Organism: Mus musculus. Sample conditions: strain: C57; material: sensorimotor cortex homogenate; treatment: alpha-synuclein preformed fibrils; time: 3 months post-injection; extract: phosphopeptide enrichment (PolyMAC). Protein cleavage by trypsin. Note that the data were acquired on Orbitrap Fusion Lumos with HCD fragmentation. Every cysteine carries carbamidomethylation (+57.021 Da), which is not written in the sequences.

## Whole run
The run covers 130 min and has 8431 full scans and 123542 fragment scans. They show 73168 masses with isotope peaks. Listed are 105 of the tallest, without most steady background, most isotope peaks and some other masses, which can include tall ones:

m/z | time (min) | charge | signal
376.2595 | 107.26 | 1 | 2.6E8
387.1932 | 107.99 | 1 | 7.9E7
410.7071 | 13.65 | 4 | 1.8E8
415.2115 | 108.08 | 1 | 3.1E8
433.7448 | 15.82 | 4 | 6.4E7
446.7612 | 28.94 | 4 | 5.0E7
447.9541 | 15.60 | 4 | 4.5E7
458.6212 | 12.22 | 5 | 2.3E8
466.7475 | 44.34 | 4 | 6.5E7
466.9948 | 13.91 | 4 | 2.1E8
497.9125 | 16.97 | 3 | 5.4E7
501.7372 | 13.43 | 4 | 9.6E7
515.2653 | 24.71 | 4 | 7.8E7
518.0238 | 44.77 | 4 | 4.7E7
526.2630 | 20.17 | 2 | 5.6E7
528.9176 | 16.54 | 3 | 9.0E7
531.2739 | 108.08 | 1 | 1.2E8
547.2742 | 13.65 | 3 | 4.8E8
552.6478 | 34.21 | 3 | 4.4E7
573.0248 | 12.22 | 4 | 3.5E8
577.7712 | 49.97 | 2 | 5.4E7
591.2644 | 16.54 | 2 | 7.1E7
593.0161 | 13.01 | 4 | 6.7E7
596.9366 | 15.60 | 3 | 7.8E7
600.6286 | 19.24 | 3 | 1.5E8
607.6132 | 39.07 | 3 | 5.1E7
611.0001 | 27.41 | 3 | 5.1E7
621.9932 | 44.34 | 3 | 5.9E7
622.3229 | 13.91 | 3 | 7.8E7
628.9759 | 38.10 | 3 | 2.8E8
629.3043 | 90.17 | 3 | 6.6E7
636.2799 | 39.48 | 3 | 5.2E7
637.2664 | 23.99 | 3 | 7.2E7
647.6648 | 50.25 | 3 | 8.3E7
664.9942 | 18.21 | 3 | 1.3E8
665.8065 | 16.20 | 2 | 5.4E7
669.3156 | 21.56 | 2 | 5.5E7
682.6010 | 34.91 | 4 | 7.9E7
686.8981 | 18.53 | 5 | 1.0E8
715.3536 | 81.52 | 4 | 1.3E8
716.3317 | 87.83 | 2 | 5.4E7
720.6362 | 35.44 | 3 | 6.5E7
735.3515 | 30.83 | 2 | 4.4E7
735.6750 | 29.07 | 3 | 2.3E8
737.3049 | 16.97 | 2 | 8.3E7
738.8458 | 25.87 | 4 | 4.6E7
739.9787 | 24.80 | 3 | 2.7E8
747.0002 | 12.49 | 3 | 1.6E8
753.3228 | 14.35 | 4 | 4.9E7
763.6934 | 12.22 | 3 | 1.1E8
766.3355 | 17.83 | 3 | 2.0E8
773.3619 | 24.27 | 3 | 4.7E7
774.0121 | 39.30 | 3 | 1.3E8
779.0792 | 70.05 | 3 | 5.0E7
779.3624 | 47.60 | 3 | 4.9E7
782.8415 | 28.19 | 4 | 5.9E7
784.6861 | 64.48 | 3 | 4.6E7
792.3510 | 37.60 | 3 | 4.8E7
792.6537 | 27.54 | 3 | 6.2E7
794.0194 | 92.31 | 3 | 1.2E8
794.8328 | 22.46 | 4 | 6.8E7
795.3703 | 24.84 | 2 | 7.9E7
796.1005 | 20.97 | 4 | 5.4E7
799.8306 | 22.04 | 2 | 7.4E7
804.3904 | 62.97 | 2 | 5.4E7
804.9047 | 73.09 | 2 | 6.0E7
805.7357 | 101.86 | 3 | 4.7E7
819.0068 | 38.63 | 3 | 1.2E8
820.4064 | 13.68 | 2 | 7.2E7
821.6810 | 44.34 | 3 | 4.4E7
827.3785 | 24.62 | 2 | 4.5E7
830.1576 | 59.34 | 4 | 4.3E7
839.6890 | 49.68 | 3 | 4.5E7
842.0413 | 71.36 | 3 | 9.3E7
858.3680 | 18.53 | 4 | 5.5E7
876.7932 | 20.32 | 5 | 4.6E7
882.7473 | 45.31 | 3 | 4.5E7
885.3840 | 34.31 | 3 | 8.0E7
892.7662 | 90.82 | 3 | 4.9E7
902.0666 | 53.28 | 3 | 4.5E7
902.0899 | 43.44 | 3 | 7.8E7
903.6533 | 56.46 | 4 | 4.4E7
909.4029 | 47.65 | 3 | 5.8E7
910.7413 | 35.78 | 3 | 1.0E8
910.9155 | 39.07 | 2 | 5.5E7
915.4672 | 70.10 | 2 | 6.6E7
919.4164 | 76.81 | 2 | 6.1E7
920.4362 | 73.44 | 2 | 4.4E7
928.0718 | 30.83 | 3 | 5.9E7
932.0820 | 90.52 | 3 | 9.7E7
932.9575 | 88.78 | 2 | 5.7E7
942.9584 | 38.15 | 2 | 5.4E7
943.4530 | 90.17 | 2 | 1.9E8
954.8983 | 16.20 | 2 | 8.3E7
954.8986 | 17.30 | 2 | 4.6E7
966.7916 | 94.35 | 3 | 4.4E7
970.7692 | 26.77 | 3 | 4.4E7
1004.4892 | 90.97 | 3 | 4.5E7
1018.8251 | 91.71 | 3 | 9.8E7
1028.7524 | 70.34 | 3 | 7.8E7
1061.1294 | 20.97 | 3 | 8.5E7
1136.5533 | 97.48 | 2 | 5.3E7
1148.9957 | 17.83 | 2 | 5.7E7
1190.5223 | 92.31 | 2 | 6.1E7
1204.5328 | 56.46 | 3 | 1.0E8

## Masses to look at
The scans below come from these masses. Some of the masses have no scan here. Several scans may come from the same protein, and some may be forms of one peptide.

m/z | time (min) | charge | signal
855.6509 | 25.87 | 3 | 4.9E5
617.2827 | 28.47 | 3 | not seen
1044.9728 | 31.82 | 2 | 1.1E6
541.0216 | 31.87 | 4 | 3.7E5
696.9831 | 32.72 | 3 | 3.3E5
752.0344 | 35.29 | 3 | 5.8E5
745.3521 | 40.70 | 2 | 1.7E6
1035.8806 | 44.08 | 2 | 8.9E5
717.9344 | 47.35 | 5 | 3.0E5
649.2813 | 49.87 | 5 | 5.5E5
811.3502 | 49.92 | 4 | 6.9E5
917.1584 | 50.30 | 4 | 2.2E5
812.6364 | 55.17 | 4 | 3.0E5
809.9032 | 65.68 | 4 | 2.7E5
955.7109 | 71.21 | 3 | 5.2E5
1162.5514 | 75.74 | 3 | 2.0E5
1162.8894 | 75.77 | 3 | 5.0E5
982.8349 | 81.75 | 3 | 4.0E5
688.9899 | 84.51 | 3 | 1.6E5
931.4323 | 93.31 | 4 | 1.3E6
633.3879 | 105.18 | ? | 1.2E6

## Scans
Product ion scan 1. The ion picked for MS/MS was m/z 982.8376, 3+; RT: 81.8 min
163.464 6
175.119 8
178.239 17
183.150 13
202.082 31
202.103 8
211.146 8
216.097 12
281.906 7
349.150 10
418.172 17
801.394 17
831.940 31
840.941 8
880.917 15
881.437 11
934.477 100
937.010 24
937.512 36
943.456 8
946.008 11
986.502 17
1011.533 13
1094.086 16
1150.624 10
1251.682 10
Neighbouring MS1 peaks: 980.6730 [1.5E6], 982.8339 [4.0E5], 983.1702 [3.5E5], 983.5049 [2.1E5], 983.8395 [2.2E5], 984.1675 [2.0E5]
Proposed sequence: SNFSLLTNVPIPSNKRS[+79.9663]PLGGPPSVCK
Reliability: 75%
Alternative assignments: SNFSLLTNVPIPS[+79.9663]NKRSPLGGPPSVCK 15%
Same sequence; the site is what is uncertain.
Peak labels for the first candidate: 937.51 (y18-98^2+ M+1), 831.94 (y16-98^2+), 202.08 (b2), 937.01 (y18-98^2+), 801.39 (y8), 418.17 (b4-18), 1094.09 (y21-98^2+), 880.92 (y16^2+), 1011.53 (y10), 349.15 (b3), 1150.62 (y22-98^2+)

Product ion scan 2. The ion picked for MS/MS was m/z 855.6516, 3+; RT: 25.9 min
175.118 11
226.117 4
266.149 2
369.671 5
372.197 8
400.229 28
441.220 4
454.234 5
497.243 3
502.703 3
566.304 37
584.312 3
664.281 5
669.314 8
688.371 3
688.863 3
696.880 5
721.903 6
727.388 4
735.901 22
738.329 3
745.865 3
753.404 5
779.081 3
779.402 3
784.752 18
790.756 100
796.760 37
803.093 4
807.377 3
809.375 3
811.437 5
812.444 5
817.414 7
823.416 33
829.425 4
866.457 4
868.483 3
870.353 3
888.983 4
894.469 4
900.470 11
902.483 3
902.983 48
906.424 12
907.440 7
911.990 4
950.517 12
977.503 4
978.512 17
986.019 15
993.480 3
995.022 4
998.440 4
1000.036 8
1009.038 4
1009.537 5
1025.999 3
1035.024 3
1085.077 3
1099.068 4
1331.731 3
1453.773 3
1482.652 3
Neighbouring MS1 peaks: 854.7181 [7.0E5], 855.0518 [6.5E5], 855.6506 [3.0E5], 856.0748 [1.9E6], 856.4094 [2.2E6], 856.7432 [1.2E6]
Proposed sequence: VSTGDTS[+79.9663]PCGTEDSSPAS[+79.9663]PMHER
Reliability: 50%
Alternative assignments: VS[+79.9663]TGDTSPCGTEDSSPAS[+79.9663]PMHER 20%; VSTGDT[+79.9663]SPCGTEDSSPAS[+79.9663]PMHER 10%; VST[+79.9663]GDTSPCGTEDSSPAS[+79.9663]PMHER 5%; something unlisted 15%
Same sequence; the site is what is uncertain.
Peak labels for the first candidate: 906.42 (y8-98), 175.12 (y1), 669.31 (y5), 369.67 (y6-98^2+), 441.22 (y3), 738.33 (y6-98), 870.35 (y16-98^2+), 502.70 (y8^2+), 809.38 (y7-98), 1482.65 (y14-98)

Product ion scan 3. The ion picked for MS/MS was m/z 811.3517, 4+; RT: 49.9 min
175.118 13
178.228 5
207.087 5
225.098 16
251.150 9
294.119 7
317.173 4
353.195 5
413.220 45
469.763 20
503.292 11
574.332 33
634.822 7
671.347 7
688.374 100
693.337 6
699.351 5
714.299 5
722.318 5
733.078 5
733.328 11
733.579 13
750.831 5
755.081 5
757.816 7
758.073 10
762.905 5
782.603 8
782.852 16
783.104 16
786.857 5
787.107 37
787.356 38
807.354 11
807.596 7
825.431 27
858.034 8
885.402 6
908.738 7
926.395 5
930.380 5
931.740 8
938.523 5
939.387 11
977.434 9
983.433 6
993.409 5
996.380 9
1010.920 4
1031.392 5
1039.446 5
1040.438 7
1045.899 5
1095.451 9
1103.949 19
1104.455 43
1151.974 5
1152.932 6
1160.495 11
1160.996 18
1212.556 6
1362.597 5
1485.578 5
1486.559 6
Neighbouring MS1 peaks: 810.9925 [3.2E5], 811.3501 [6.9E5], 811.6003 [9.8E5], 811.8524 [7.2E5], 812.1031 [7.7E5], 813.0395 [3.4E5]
Proposed sequence: KSHS[+79.9663]ANDSEEFFREDDSGADLHNATNLR
Reliability: 65%
Alternative assignments: KSHSANDS[+79.9663]EEFFREDDSGADLHNATNLR 15%; KS[+79.9663]HSANDSEEFFREDDSGADLHNATNLR 10%
Same sequence; the site is what is uncertain.
Peak labels for the first candidate: 688.37 (y6), 413.22 (y7^2+), 1104.46 (b20-98^2+ M+1), 574.33 (y5), 825.43 (y7), 469.76 (y8^2+), 1103.95 (b20-98^2+), 1161.00 (b21-98^2+ M+1), 225.10 (int(SH)), 175.12 (y1), 503.29 (y4), 1160.50 (b21-98^2+), 251.15 (int(LH)), 671.35 (y6-17), 634.82 (y12^2+), 1152.93 (b20^2+), 693.34 (y18^3+), 722.32 (b7-98), 930.38 (b15^2+), 786.86 (precursor-98^4+), 207.09 (int(SH-18)), 353.20 (b3), 1031.39 (b17^2+), 938.52 (y8), 1010.92 (b18-98^2+)

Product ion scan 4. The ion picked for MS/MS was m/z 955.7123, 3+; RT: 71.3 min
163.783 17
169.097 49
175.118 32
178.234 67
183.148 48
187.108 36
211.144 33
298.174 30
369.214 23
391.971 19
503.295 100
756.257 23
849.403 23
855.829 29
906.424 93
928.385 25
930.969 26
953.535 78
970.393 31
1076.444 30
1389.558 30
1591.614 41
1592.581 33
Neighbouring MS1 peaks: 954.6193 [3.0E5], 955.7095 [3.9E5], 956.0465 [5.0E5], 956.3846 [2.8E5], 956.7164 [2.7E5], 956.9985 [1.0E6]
Proposed sequence: APLSFTNPLHSDDS[+79.9663]DS[+79.9663]DGGSSDGAVTR
Reliability: 10%
Alternative assignments: APLSFTNPLHS[+79.9663]DDS[+79.9663]DSDGGSSDGAVTR 10%; APLSFTNPLHS[+79.9663]DDSDS[+79.9663]DGGSSDGAVTR 10%; APLSFT[+79.9663]NPLHSDDS[+79.9663]DSDGGSSDGAVTR 5%; something unlisted 65%
Same sequence; the site is what is uncertain.
Peak labels for the first candidate: 503.30 (y5), 906.42 (y10), 169.10 (b2), 175.12 (y1), 298.17 (int(PLS)), 369.21 (b4), 849.40 (y9)

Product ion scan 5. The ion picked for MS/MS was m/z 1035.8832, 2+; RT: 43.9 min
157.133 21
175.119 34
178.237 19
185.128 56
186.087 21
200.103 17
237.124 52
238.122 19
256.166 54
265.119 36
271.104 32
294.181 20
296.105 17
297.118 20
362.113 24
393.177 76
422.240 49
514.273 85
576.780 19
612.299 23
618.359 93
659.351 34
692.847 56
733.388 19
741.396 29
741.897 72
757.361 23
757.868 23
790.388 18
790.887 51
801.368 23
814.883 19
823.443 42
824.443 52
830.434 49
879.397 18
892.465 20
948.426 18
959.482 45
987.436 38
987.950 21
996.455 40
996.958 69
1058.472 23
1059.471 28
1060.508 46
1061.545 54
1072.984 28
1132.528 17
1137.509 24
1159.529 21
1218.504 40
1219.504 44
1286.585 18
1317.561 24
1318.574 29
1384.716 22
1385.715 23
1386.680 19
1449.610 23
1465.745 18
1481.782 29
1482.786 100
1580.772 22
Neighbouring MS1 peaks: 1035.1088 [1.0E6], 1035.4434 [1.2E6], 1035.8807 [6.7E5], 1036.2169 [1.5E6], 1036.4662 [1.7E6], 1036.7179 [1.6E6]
Proposed sequence: SNCYMVCAGESMS[+79.9663]PGQGR
Reliability: 65%
Alternative assignments: SNCYMVCAGES[+79.9663]MSPGQGR 20%
Same sequence; the site is what is uncertain.
Peak labels for the first candidate: 514.27 (y5), 1219.50 (y12-98 M+1), 1218.50 (y12-98), 987.44 (y10-98), 175.12 (y1), 1318.57 (y13-98 M+1), 1059.47 (y11-98 M+1), 362.11 (b3), 1317.56 (y13-98), 1058.47 (y11-98), 801.37 (y8-98)

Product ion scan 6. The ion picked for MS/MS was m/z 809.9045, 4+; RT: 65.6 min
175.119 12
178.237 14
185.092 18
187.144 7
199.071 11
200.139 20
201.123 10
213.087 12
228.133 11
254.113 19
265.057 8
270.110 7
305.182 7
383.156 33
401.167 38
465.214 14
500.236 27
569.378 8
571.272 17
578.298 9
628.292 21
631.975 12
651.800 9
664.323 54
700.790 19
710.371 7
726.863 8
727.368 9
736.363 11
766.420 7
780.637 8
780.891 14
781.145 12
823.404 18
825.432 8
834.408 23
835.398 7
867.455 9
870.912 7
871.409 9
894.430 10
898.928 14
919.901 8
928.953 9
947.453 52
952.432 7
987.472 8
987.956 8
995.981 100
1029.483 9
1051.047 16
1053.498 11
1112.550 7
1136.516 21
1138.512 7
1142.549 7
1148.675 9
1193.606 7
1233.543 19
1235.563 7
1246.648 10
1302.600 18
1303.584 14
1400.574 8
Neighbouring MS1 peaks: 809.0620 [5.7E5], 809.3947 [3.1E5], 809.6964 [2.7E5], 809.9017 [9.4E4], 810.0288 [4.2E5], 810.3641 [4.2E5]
Proposed sequence: KKLS[+79.9663]PPSISIDPPESQGPRPPCSPGVCLR
Reliability: 70%
Alternative assignments: KKLSPPS[+79.9663]ISIDPPESQGPRPPCSPGVCLR 10%; KKLSPPSIS[+79.9663]IDPPESQGPRPPCSPGVCLR 5%
Same sequence; the site is what is uncertain.
Peak labels for the first candidate: 995.98 (y18^2+), 664.32 (y18^3+), 947.45 (y17^2+), 834.41 (y15^2+), 898.93 (y16^2+), 175.12 (y1), 631.98 (y17^3+), 1053.50 (y19^2+), 1246.65 (b11), 727.37 (y13^2+ M+1), 1148.68 (b11-98), 987.47 (y18-17^2+), 726.86 (y13^2+), 1142.55 (y10)

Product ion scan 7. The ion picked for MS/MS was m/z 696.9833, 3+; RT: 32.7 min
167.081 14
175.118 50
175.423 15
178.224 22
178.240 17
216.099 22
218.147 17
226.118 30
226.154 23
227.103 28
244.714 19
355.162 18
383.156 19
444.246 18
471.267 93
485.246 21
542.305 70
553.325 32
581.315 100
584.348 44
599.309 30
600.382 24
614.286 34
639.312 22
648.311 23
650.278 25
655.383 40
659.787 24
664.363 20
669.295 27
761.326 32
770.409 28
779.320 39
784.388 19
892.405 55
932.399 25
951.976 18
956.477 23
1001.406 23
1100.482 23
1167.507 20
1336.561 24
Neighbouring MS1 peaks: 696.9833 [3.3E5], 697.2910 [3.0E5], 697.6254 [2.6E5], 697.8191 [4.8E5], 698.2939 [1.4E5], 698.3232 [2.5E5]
Proposed sequence: RHSSLPTES[+79.9663]DEDIAPAQR
Reliability: 65%
Alternative assignments: RHSSLPT[+79.9663]ESDEDIAPAQR 25%
Same sequence; the site is what is uncertain.
Peak labels for the first candidate: 581.32 (b5), 471.27 (y4), 542.31 (y5), 175.12 (y1), 655.38 (y6), 770.41 (y7), 1336.56 (b12-98)

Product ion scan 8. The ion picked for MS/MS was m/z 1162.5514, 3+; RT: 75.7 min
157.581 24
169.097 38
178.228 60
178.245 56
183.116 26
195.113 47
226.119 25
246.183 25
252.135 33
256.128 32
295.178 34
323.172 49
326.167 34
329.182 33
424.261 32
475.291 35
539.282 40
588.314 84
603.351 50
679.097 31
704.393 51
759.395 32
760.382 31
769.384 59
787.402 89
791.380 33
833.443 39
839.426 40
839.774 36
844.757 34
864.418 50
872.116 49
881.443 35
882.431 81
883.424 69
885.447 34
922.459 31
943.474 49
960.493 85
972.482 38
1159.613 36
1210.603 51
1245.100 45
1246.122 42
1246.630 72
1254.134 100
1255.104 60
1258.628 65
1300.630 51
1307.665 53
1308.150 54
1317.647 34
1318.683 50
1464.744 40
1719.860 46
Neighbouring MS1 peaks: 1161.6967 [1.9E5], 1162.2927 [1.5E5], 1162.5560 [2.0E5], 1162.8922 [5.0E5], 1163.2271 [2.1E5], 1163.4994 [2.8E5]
Proposed sequence: TADSVS[+79.9663]PLEPPTKDTFPSAFASGAAQQTQTQVK
Reliability: 60%
Alternative assignments: TADS[+79.9663]VSPLEPPTKDTFPSAFASGAAQQTQTQVK 15%; TADSVSPLEPPT[+79.9663]KDTFPSAFASGAAQQTQTQVK 5%; TADSVSPLEPPTKDT[+79.9663]FPSAFASGAAQQTQTQVK 5%; something unlisted 15%
Same sequence; the site is what is uncertain.
Peak labels for the first candidate: 960.49 (y8), 882.43 (b9-98), 1246.63 (y12), 883.42 (b17-98^2+), 1300.63 (y13-17), 704.39 (y6), 603.35 (y5), 943.47 (y8-17), 1719.86 (y17), 1245.10 (y24-17^2+), 539.28 (int(PPTKD)), 1464.74 (y14), 1159.61 (y11), 475.29 (y4), 329.18 (int(TQV)), 256.13 (int(PSA)), 759.40 (y15-18^2+), 246.18 (y2)

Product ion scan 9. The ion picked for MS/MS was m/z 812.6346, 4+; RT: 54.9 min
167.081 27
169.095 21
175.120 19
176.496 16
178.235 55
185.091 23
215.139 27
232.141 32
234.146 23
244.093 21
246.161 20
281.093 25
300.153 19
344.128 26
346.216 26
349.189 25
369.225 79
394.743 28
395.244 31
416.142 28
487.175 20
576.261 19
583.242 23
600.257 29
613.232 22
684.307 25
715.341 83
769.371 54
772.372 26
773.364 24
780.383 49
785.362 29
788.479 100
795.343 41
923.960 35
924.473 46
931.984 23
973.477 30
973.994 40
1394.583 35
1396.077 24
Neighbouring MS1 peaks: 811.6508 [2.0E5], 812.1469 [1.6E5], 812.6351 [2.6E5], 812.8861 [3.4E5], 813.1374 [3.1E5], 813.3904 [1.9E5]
Proposed sequence: IADGNEITTGTMVSSIDSEKQDS[+79.9663]PPPKPPR
Reliability: 45%
Alternative assignments: IADGNEITTGTMVSSIDS[+79.9663]EKQDSPPPKPPR 30%; IADGNEITTGTMVSS[+79.9663]IDSEKQDSPPPKPPR 5%; IADGNEITTGTMVS[+79.9663]SIDSEKQDSPPPKPPR 5%
Same sequence; the site is what is uncertain.
Peak labels for the first candidate: 788.48 (y7), 369.23 (y3), 780.38 (y14-98^2+), 923.96 (y17-98^2+), 600.26 (b6), 394.74 (y7^2+), 416.14 (int(DGNE)), 346.22 (y6^2+), 583.24 (b6-17), 244.09 (int(ADG)), 300.15 (b3), 175.12 (y1)

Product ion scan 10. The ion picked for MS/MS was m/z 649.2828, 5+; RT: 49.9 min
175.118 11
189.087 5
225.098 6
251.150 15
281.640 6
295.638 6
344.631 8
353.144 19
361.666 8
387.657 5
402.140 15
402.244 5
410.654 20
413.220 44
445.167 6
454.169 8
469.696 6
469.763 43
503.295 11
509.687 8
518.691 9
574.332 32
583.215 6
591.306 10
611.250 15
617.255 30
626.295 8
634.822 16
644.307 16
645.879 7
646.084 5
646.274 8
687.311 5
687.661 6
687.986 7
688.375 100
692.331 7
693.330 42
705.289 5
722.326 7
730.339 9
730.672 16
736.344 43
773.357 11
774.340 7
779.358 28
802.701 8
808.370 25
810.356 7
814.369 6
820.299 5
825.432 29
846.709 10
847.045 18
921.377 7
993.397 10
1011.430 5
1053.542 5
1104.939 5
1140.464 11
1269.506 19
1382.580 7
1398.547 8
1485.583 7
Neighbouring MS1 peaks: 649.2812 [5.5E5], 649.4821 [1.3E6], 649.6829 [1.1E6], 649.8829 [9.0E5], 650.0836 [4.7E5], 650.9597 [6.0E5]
Proposed sequence: KS[+79.9663]HSANDSEEFFREDDSGADLHNATNLR
Reliability: 50%
Alternative assignments: KSHS[+79.9663]ANDSEEFFREDDSGADLHNATNLR 50%
Same sequence; the site is what is uncertain.
Peak labels for the first candidate: 688.38 (y6), 413.22 (y7^2+), 736.34 (y19^3+), 469.76 (y8^2+), 693.33 (y18^3+), 574.33 (y5), 825.43 (y7), 779.36 (y20^3+), 808.37 (y21^3+), 410.65 (b7^2+), 1269.51 (b22-17^2+), 353.14 (b6^2+), 847.05 (y22^3+ M+1), 634.82 (y12^2+), 644.31 (y17^3+), 251.15 (int(LH)), 402.14 (b7-17^2+), 175.12 (y1), 503.30 (y4), 846.71 (y22^3+), 591.31 (y11^2+), 518.69 (b9^2+), 454.17 (b8^2+), 344.63 (b6-17^2+), 361.67 (b7-98^2+), 509.69 (b9-18^2+), 645.88 (precursor-17^5+), 692.33 (y13^2+), 722.33 (b7-98), 225.10 (int(HS)), 583.22 (b10^2+), 469.70 (b9-98^2+), 814.37 (y15^2+), 445.17 (b8-18^2+), 646.08 (precursor-17^5+ M+1), 402.24 (y3), 1053.54 (y9), 820.30 (b7)

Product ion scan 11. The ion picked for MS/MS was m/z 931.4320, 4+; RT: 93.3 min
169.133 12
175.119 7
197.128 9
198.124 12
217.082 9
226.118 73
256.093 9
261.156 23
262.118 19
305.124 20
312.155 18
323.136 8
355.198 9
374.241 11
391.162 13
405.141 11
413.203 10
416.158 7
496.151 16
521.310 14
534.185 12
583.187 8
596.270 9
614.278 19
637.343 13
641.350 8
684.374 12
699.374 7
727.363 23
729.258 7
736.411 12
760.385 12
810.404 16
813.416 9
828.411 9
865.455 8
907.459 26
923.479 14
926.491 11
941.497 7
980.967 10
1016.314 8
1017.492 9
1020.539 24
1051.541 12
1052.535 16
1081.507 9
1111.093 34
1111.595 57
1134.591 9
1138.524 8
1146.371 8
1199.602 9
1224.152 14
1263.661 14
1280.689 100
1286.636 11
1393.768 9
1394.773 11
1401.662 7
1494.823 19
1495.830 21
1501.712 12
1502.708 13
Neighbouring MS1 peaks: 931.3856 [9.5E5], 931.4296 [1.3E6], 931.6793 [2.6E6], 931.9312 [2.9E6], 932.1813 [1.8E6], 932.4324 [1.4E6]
Proposed sequence: QS[+79.9663]SMDSEGNFNPQPVDTSNITIPEKLEYFINK
Reliability: 45%
Alternative assignments: QSS[+79.9663]MDSEGNFNPQPVDTSNITIPEKLEYFINK 25%; QSSMDS[+79.9663]EGNFNPQPVDTSNITIPEKLEYFINK 20%
Same sequence; the site is what is uncertain.
Peak labels for the first candidate: 1280.69 (y10), 1111.60 (y19^2+ M+1), 1111.09 (y19^2+), 261.16 (y2), 1495.83 (y12 M+1), 614.28 (int(PVDTSN)), 1494.82 (y12), 312.16 (int(PVD)), 521.31 (y4), 1263.66 (y10-17), 637.34 (y16^3+), 760.39 (int(PEKLEY)), 684.37 (y5), 374.24 (y3), 926.49 (y7), 1394.77 (y11 M+1), 413.20 (int(PVDT)), 1393.77 (y11), 355.20 (int(PEK)), 813.42 (y6), 416.16 (b4-98)

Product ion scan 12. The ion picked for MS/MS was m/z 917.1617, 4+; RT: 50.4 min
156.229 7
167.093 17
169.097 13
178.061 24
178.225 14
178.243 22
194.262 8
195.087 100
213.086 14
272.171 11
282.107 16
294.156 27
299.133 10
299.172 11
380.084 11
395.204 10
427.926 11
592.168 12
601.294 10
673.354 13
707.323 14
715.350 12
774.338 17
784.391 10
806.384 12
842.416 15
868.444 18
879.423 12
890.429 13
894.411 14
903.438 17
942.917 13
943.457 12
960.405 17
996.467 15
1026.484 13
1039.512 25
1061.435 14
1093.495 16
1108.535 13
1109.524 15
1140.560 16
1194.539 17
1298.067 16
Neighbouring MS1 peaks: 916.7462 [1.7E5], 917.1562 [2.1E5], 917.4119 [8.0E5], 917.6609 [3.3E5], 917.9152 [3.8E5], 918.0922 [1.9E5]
Proposed sequence: GHVTWSLHGPENATPVPDS[+79.9663]PDGKS[+79.9663]PDNHSQTLK
Reliability: 50%
Alternative assignments: something unlisted 50%
Peak labels: 195.09 (b2), 294.16 (b3), 1039.51 (y9), 167.09 (a2), 842.42 (b16^2+), 1108.54 (y10-98), 942.92 (y17-98^2+), 592.17 (int(PDS[+79.9663]PD)), 380.08 (int(PDS[+79.9663])), 395.20 (b4), 601.29 (b11^2+)

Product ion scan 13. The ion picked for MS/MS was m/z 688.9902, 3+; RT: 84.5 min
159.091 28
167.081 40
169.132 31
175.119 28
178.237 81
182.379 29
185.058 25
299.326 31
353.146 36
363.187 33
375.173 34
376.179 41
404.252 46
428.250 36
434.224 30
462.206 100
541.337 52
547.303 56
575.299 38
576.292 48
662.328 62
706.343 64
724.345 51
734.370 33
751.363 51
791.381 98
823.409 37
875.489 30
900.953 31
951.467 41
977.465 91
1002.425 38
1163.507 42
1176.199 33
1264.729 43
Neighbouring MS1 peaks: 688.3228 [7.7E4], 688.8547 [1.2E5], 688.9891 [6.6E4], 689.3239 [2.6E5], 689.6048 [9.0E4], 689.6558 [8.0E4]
Proposed sequence: IKDALPS[+79.9663]PGEWEDLASEK
Reliability: 99%
Peak labels: 791.38 (y7), 977.47 (y8), 662.33 (y6), 547.30 (y5), 541.34 (b5), 1163.51 (y10), 428.25 (b4), 363.19 (y3), 434.22 (y4), 159.09 (W immonium)

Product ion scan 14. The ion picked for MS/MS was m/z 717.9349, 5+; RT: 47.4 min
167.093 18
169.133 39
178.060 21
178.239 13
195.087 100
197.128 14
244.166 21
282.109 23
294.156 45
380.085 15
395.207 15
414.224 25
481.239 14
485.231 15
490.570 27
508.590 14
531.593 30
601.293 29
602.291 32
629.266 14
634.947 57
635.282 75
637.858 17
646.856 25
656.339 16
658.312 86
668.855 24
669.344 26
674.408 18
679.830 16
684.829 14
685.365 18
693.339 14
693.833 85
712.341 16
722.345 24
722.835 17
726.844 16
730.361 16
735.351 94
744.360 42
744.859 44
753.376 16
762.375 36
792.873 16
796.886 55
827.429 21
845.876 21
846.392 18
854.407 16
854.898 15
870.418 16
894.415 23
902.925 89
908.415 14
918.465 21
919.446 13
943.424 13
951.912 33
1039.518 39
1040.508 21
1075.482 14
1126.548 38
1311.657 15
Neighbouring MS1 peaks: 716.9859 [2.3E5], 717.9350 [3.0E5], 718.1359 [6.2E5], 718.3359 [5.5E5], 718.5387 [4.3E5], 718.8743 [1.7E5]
Proposed sequence: GHVTWSLHGPENATPVPDS[+79.9663]PDGKSPDNHSQTLK
Reliability: 99%
Peak labels: 195.09 (b2), 735.35 (b14-18^2+), 902.93 (y17-98^2+), 658.31 (b12^2+), 693.83 (b13^2+), 635.28 (y17^3+ M+1), 634.95 (y17^3+), 796.89 (y15-98^2+), 294.16 (b3), 744.86 (b14^2+ M+1), 744.36 (b14^2+), 1039.52 (y9), 169.13 (int(PV-28)), 1126.55 (y10), 762.38 (y14^2+), 951.91 (y17^2+), 601.29 (b11^2+), 414.22 (y7^2+), 918.47 (b8), 845.88 (y15^2+), 827.43 (y7), 167.09 (a2), 656.34 (y12^2+), 753.38 (y14-18^2+), 854.41 (y16-98^2+), 792.87 (b15^2+), 1311.66 (y12), 380.09 (int(PDS[+79.9663])), 395.21 (b4), 197.13 (int(PV)), 508.59 (y14^3+), 684.83 (b13-18^2+)

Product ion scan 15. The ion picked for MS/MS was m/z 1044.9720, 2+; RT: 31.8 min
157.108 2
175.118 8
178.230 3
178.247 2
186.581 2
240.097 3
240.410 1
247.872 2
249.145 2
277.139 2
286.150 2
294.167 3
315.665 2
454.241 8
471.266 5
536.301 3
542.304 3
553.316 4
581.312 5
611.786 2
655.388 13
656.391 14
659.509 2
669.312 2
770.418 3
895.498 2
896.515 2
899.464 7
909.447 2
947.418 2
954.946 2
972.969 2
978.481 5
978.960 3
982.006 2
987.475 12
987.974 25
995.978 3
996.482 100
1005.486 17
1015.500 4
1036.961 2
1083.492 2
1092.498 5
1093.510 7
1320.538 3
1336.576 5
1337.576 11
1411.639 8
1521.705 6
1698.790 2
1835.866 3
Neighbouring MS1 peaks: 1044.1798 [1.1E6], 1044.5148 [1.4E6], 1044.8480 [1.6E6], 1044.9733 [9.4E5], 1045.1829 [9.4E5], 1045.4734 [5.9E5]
Proposed sequence: RHSSLPTES[+79.9663]DEDIAPAQR
Reliability: 80%
Alternative assignments: RHSSLPT[+79.9663]ESDEDIAPAQR 15%
Same sequence; the site is what is uncertain.
Peak labels for the first candidate: 996.48 (y9-18), 655.39 (y6), 454.24 (y4-17), 175.12 (y1), 899.46 (y8), 1092.50 (b10-98), 471.27 (y4), 581.31 (b5), 1336.58 (b12-98), 553.32 (a5), 995.98 (precursor-98^2+), 770.42 (y7), 542.30 (y5), 294.17 (b2), 286.15 (y2-17), 277.14 (b2-17), 157.11 (y1-18)

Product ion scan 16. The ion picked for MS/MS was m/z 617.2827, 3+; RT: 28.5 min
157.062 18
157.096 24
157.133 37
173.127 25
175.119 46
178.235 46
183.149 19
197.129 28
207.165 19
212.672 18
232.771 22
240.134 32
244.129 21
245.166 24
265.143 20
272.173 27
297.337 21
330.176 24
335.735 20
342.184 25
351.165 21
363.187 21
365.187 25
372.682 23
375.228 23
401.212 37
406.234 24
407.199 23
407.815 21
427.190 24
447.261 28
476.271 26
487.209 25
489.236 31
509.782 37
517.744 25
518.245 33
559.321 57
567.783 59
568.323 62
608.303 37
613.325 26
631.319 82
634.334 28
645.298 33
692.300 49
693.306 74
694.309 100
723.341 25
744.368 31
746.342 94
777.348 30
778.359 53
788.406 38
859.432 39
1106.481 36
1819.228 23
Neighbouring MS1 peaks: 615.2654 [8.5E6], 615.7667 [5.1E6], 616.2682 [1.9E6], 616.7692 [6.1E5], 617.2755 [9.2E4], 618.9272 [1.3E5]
Proposed sequence: RHS[+79.9663]IAVSCLDSGSQPR
Reliability: 99%
Peak labels: 746.34 (y7), 631.32 (y6), 175.12 (y1), 859.43 (y8), 1106.48 (y10), 645.30 (b5), 744.37 (b6), 272.17 (y2), 476.27 (b4-98), 487.21 (b8-18^2+), 372.68 (b6^2+), 407.20 (b7-18^2+), 363.19 (b3-98)

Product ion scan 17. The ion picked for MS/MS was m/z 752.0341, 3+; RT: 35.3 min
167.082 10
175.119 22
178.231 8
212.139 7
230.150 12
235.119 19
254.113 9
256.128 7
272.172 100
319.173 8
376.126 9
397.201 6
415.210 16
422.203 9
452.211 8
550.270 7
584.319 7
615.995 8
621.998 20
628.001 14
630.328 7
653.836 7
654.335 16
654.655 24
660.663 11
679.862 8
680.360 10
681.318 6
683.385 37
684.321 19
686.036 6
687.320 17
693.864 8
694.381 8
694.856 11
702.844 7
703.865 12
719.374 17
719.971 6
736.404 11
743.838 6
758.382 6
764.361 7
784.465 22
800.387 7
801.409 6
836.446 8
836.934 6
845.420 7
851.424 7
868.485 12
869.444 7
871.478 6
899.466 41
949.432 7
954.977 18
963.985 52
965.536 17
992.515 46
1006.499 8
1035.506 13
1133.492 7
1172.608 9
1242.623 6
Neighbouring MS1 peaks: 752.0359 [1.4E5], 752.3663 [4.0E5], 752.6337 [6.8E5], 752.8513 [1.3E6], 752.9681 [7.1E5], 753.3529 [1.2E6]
Proposed sequence: TKEGS[+79.9663]AELVPRPAPSSAGTYR
Reliability: 90%
Peak labels: 963.99 (y19-98^2+), 899.47 (y18-98^2+), 175.12 (y1), 719.37 (precursor-98^3+), 230.15 (b2), 736.40 (y14^2+), 680.36 (y13^2+ M+1), 422.20 (y3-17), 836.45 (y16^2+), 1006.50 (y10), 679.86 (y13^2+), 630.33 (y12^2+), 212.14 (b2-18), 256.13 (int(APS)), 1242.62 (y12-17)

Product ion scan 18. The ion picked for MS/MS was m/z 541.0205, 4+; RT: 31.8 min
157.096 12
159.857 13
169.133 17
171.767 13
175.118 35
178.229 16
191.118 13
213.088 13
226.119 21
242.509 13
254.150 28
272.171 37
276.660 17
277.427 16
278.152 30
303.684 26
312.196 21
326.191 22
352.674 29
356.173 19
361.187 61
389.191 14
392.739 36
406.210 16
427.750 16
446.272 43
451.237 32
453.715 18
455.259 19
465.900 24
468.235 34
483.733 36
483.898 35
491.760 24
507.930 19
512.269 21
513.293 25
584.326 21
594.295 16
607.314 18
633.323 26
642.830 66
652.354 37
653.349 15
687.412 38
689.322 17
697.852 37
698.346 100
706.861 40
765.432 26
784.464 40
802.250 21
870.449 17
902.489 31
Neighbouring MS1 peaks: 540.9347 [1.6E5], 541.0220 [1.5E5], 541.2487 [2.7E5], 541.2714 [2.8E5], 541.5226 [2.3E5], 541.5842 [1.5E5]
Proposed sequence: KKDT[+79.9663]PVQASSHHLFVQMK
Reliability: 99%
Peak labels: 698.35 (y12-17^2+), 642.83 (y11^2+), 706.86 (y12^2+), 652.35 (y5), 697.85 (y12-18^2+), 902.49 (y7), 278.15 (y2), 765.43 (y6), 326.19 (b6-98^2+), 455.26 (b4-98), 607.31 (y10^2+), 276.66 (b5-98^2+), 406.21 (y3), 389.19 (y3-17)

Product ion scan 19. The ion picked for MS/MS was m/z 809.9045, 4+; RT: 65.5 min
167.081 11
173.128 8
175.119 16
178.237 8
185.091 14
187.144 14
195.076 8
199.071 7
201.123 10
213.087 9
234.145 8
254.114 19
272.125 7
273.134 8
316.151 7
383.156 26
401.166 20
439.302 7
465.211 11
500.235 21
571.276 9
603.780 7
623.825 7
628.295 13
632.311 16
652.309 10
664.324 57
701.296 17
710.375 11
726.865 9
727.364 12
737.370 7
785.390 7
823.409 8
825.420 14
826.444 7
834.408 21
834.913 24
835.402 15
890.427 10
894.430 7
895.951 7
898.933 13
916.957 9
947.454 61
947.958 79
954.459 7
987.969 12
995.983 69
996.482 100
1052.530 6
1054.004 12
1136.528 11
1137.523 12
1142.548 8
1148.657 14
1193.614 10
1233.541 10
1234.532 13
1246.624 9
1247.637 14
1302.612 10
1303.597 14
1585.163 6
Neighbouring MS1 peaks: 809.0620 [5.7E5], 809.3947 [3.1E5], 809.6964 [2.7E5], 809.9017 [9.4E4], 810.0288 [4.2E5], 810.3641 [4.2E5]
Proposed sequence: KKLS[+79.9663]PPSISIDPPESQGPRPPCSPGVCLR
Reliability: 75%
Alternative assignments: KKLSPPS[+79.9663]ISIDPPESQGPRPPCSPGVCLR 10%; KKLSPPSIS[+79.9663]IDPPESQGPRPPCSPGVCLR 5%
Same sequence; the site is what is uncertain.
Peak labels for the first candidate: 996.48 (y18^2+ M+1), 947.96 (y17^2+ M+1), 995.98 (y18^2+), 947.45 (y17^2+), 664.32 (y18^3+), 834.91 (y15^2+ M+1), 834.41 (y15^2+), 175.12 (y1), 1148.66 (b11-98), 898.93 (y16^2+), 727.36 (y13^2+ M+1), 890.43 (y16-17^2+), 726.87 (y13^2+), 1142.55 (y10), 316.15 (int(SID)), 623.83 (b11^2+), 439.30 (b4-98)

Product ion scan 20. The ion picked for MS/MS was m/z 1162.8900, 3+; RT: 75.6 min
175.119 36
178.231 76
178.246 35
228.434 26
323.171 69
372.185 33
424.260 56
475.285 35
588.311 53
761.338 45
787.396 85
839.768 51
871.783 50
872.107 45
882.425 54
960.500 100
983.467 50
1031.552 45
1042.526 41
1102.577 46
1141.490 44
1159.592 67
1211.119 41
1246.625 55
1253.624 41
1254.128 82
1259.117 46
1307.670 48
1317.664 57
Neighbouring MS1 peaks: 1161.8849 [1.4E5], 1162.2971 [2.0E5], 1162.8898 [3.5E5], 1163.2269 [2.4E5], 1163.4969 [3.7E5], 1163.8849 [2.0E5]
Proposed sequence: TADSVS[+79.9663]PLEPPTKDTFPSAFASGAAQQTQTQVK picked at isotope +1
Reliability: 65%
Alternative assignments: TADS[+79.9663]VSPLEPPTKDTFPSAFASGAAQQTQTQVK picked at isotope +1 15%; T[+79.9663]ADSVSPLEPPTKDTFPSAFASGAAQQTQTQVK picked at isotope +1 10%
Same sequence; the site is what is uncertain.
Peak labels for the first candidate: 960.50 (y8), 1254.13 (y24^2+ M+1), 1159.59 (y11), 1317.66 (y13), 1246.63 (y12), 882.43 (b9-98), 1102.58 (y10), 1031.55 (y9), 1253.62 (y24^2+), 475.29 (y4)

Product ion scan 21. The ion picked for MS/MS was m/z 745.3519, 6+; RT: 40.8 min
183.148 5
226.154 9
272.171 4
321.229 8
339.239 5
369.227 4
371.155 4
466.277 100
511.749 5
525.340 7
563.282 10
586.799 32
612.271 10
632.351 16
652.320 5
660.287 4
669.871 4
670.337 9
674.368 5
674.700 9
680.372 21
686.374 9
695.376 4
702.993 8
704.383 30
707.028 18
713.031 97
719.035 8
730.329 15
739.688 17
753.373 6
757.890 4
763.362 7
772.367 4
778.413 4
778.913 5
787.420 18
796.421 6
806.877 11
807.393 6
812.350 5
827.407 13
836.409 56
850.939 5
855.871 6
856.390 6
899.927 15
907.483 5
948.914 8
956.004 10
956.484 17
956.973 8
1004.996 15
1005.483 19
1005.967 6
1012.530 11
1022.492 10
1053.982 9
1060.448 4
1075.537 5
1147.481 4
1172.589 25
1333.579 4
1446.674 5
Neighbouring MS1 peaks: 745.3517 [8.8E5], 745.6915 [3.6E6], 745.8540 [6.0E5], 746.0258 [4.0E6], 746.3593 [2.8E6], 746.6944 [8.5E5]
Proposed sequence: no confident match

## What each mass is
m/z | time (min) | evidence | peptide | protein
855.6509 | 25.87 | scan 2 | VSTGDTS[+79.9663]PCGTEDSSPAS[+79.9663]PMHER (site uncertain) | Uncharacterized protein KIAA0930 homolog (Q3UE31)
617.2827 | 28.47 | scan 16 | RHS[+79.9663]IAVSCLDSGSQPR | Cacna1g
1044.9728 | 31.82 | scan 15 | RHSSLPTES[+79.9663]DEDIAPAQR (site uncertain) | Ap3d1
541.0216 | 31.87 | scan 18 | KKDT[+79.9663]PVQASSHHLFVQMK | Dock4
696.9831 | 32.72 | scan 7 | RHSSLPTES[+79.9663]DEDIAPAQR (site uncertain) | Ap3d1
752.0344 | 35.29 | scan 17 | TKEGS[+79.9663]AELVPRPAPSSAGTYR | Xkr7
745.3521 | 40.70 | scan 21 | unassigned | -
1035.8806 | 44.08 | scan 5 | SNCYMVCAGESMS[+79.9663]PGQGR (site uncertain) | Ryr2
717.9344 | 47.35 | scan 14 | GHVTWSLHGPENATPVPDS[+79.9663]PDGKSPDNHSQTLK | Ptpn12
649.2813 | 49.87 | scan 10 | KS[+79.9663]HSANDSEEFFREDDSGADLHNATNLR (site uncertain) | Uncharacterized protein KIAA0930 homolog (Q3UE31)
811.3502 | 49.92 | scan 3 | KSHS[+79.9663]ANDSEEFFREDDSGADLHNATNLR (site uncertain) | Uncharacterized protein KIAA0930 homolog (Q3UE31)
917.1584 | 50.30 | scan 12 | GHVTWSLHGPENATPVPDS[+79.9663]PDGKS[+79.9663]PDNHSQTLK (uncertain) | Ptpn12, if the peptide is right
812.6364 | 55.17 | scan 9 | IADGNEITTGTMVSSIDSEKQDS[+79.9663]PPPKPPR (site uncertain) | Ptpn12
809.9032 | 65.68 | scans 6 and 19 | KKLS[+79.9663]PPSISIDPPESQGPRPPCSPGVCLR (site uncertain) | Cacna1g
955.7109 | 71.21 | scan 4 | APLSFTNPLHSDDS[+79.9663]DS[+79.9663]DGGSSDGAVTR (only a guess) | Ptpn12, if the peptide is right
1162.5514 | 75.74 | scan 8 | TADSVS[+79.9663]PLEPPTKDTFPSAFASGAAQQTQTQVK (site uncertain) | Synrg
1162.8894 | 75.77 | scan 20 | TADSVS[+79.9663]PLEPPTKDTFPSAFASGAAQQTQTQVK picked at isotope +1 (site uncertain) | Synrg
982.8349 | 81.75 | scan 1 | SNFSLLTNVPIPSNKRS[+79.9663]PLGGPPSVCK (site uncertain) | Pde4a
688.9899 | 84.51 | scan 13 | IKDALPS[+79.9663]PGEWEDLASEK | Ncoa7
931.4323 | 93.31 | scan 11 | QS[+79.9663]SMDSEGNFNPQPVDTSNITIPEKLEYFINK (site uncertain) | Ryr2
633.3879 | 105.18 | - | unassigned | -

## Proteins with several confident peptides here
- Scans 2, 3 and 10: 2 peptides of Uncharacterized protein KIAA0930 homolog (Q3UE31). These scans cover residues 262-284 and 321-348 of its 404 residues.
- Scans 5 and 11: 2 peptides of Ryanodine receptor 2 (Ryr2, E9Q401). These scans cover residues 1483-1500 and 2691-2722 of its 4966 residues.
- Scans 6, 16 and 19: 2 peptides of Voltage-dependent T-type calcium channel subunit alpha (Cacna1g, Q5SUF7). These scans cover residues 2271-2286 and 2308-2336 of its 2381 residues.
- Scans 9 and 14: 2 peptides of Tyrosine-protein phosphatase non-receptor type 12 (Ptpn12, P35831). These scans cover residues 309-338 and 532-564 of its 775 residues. Scans 4 and 12 may belong here too.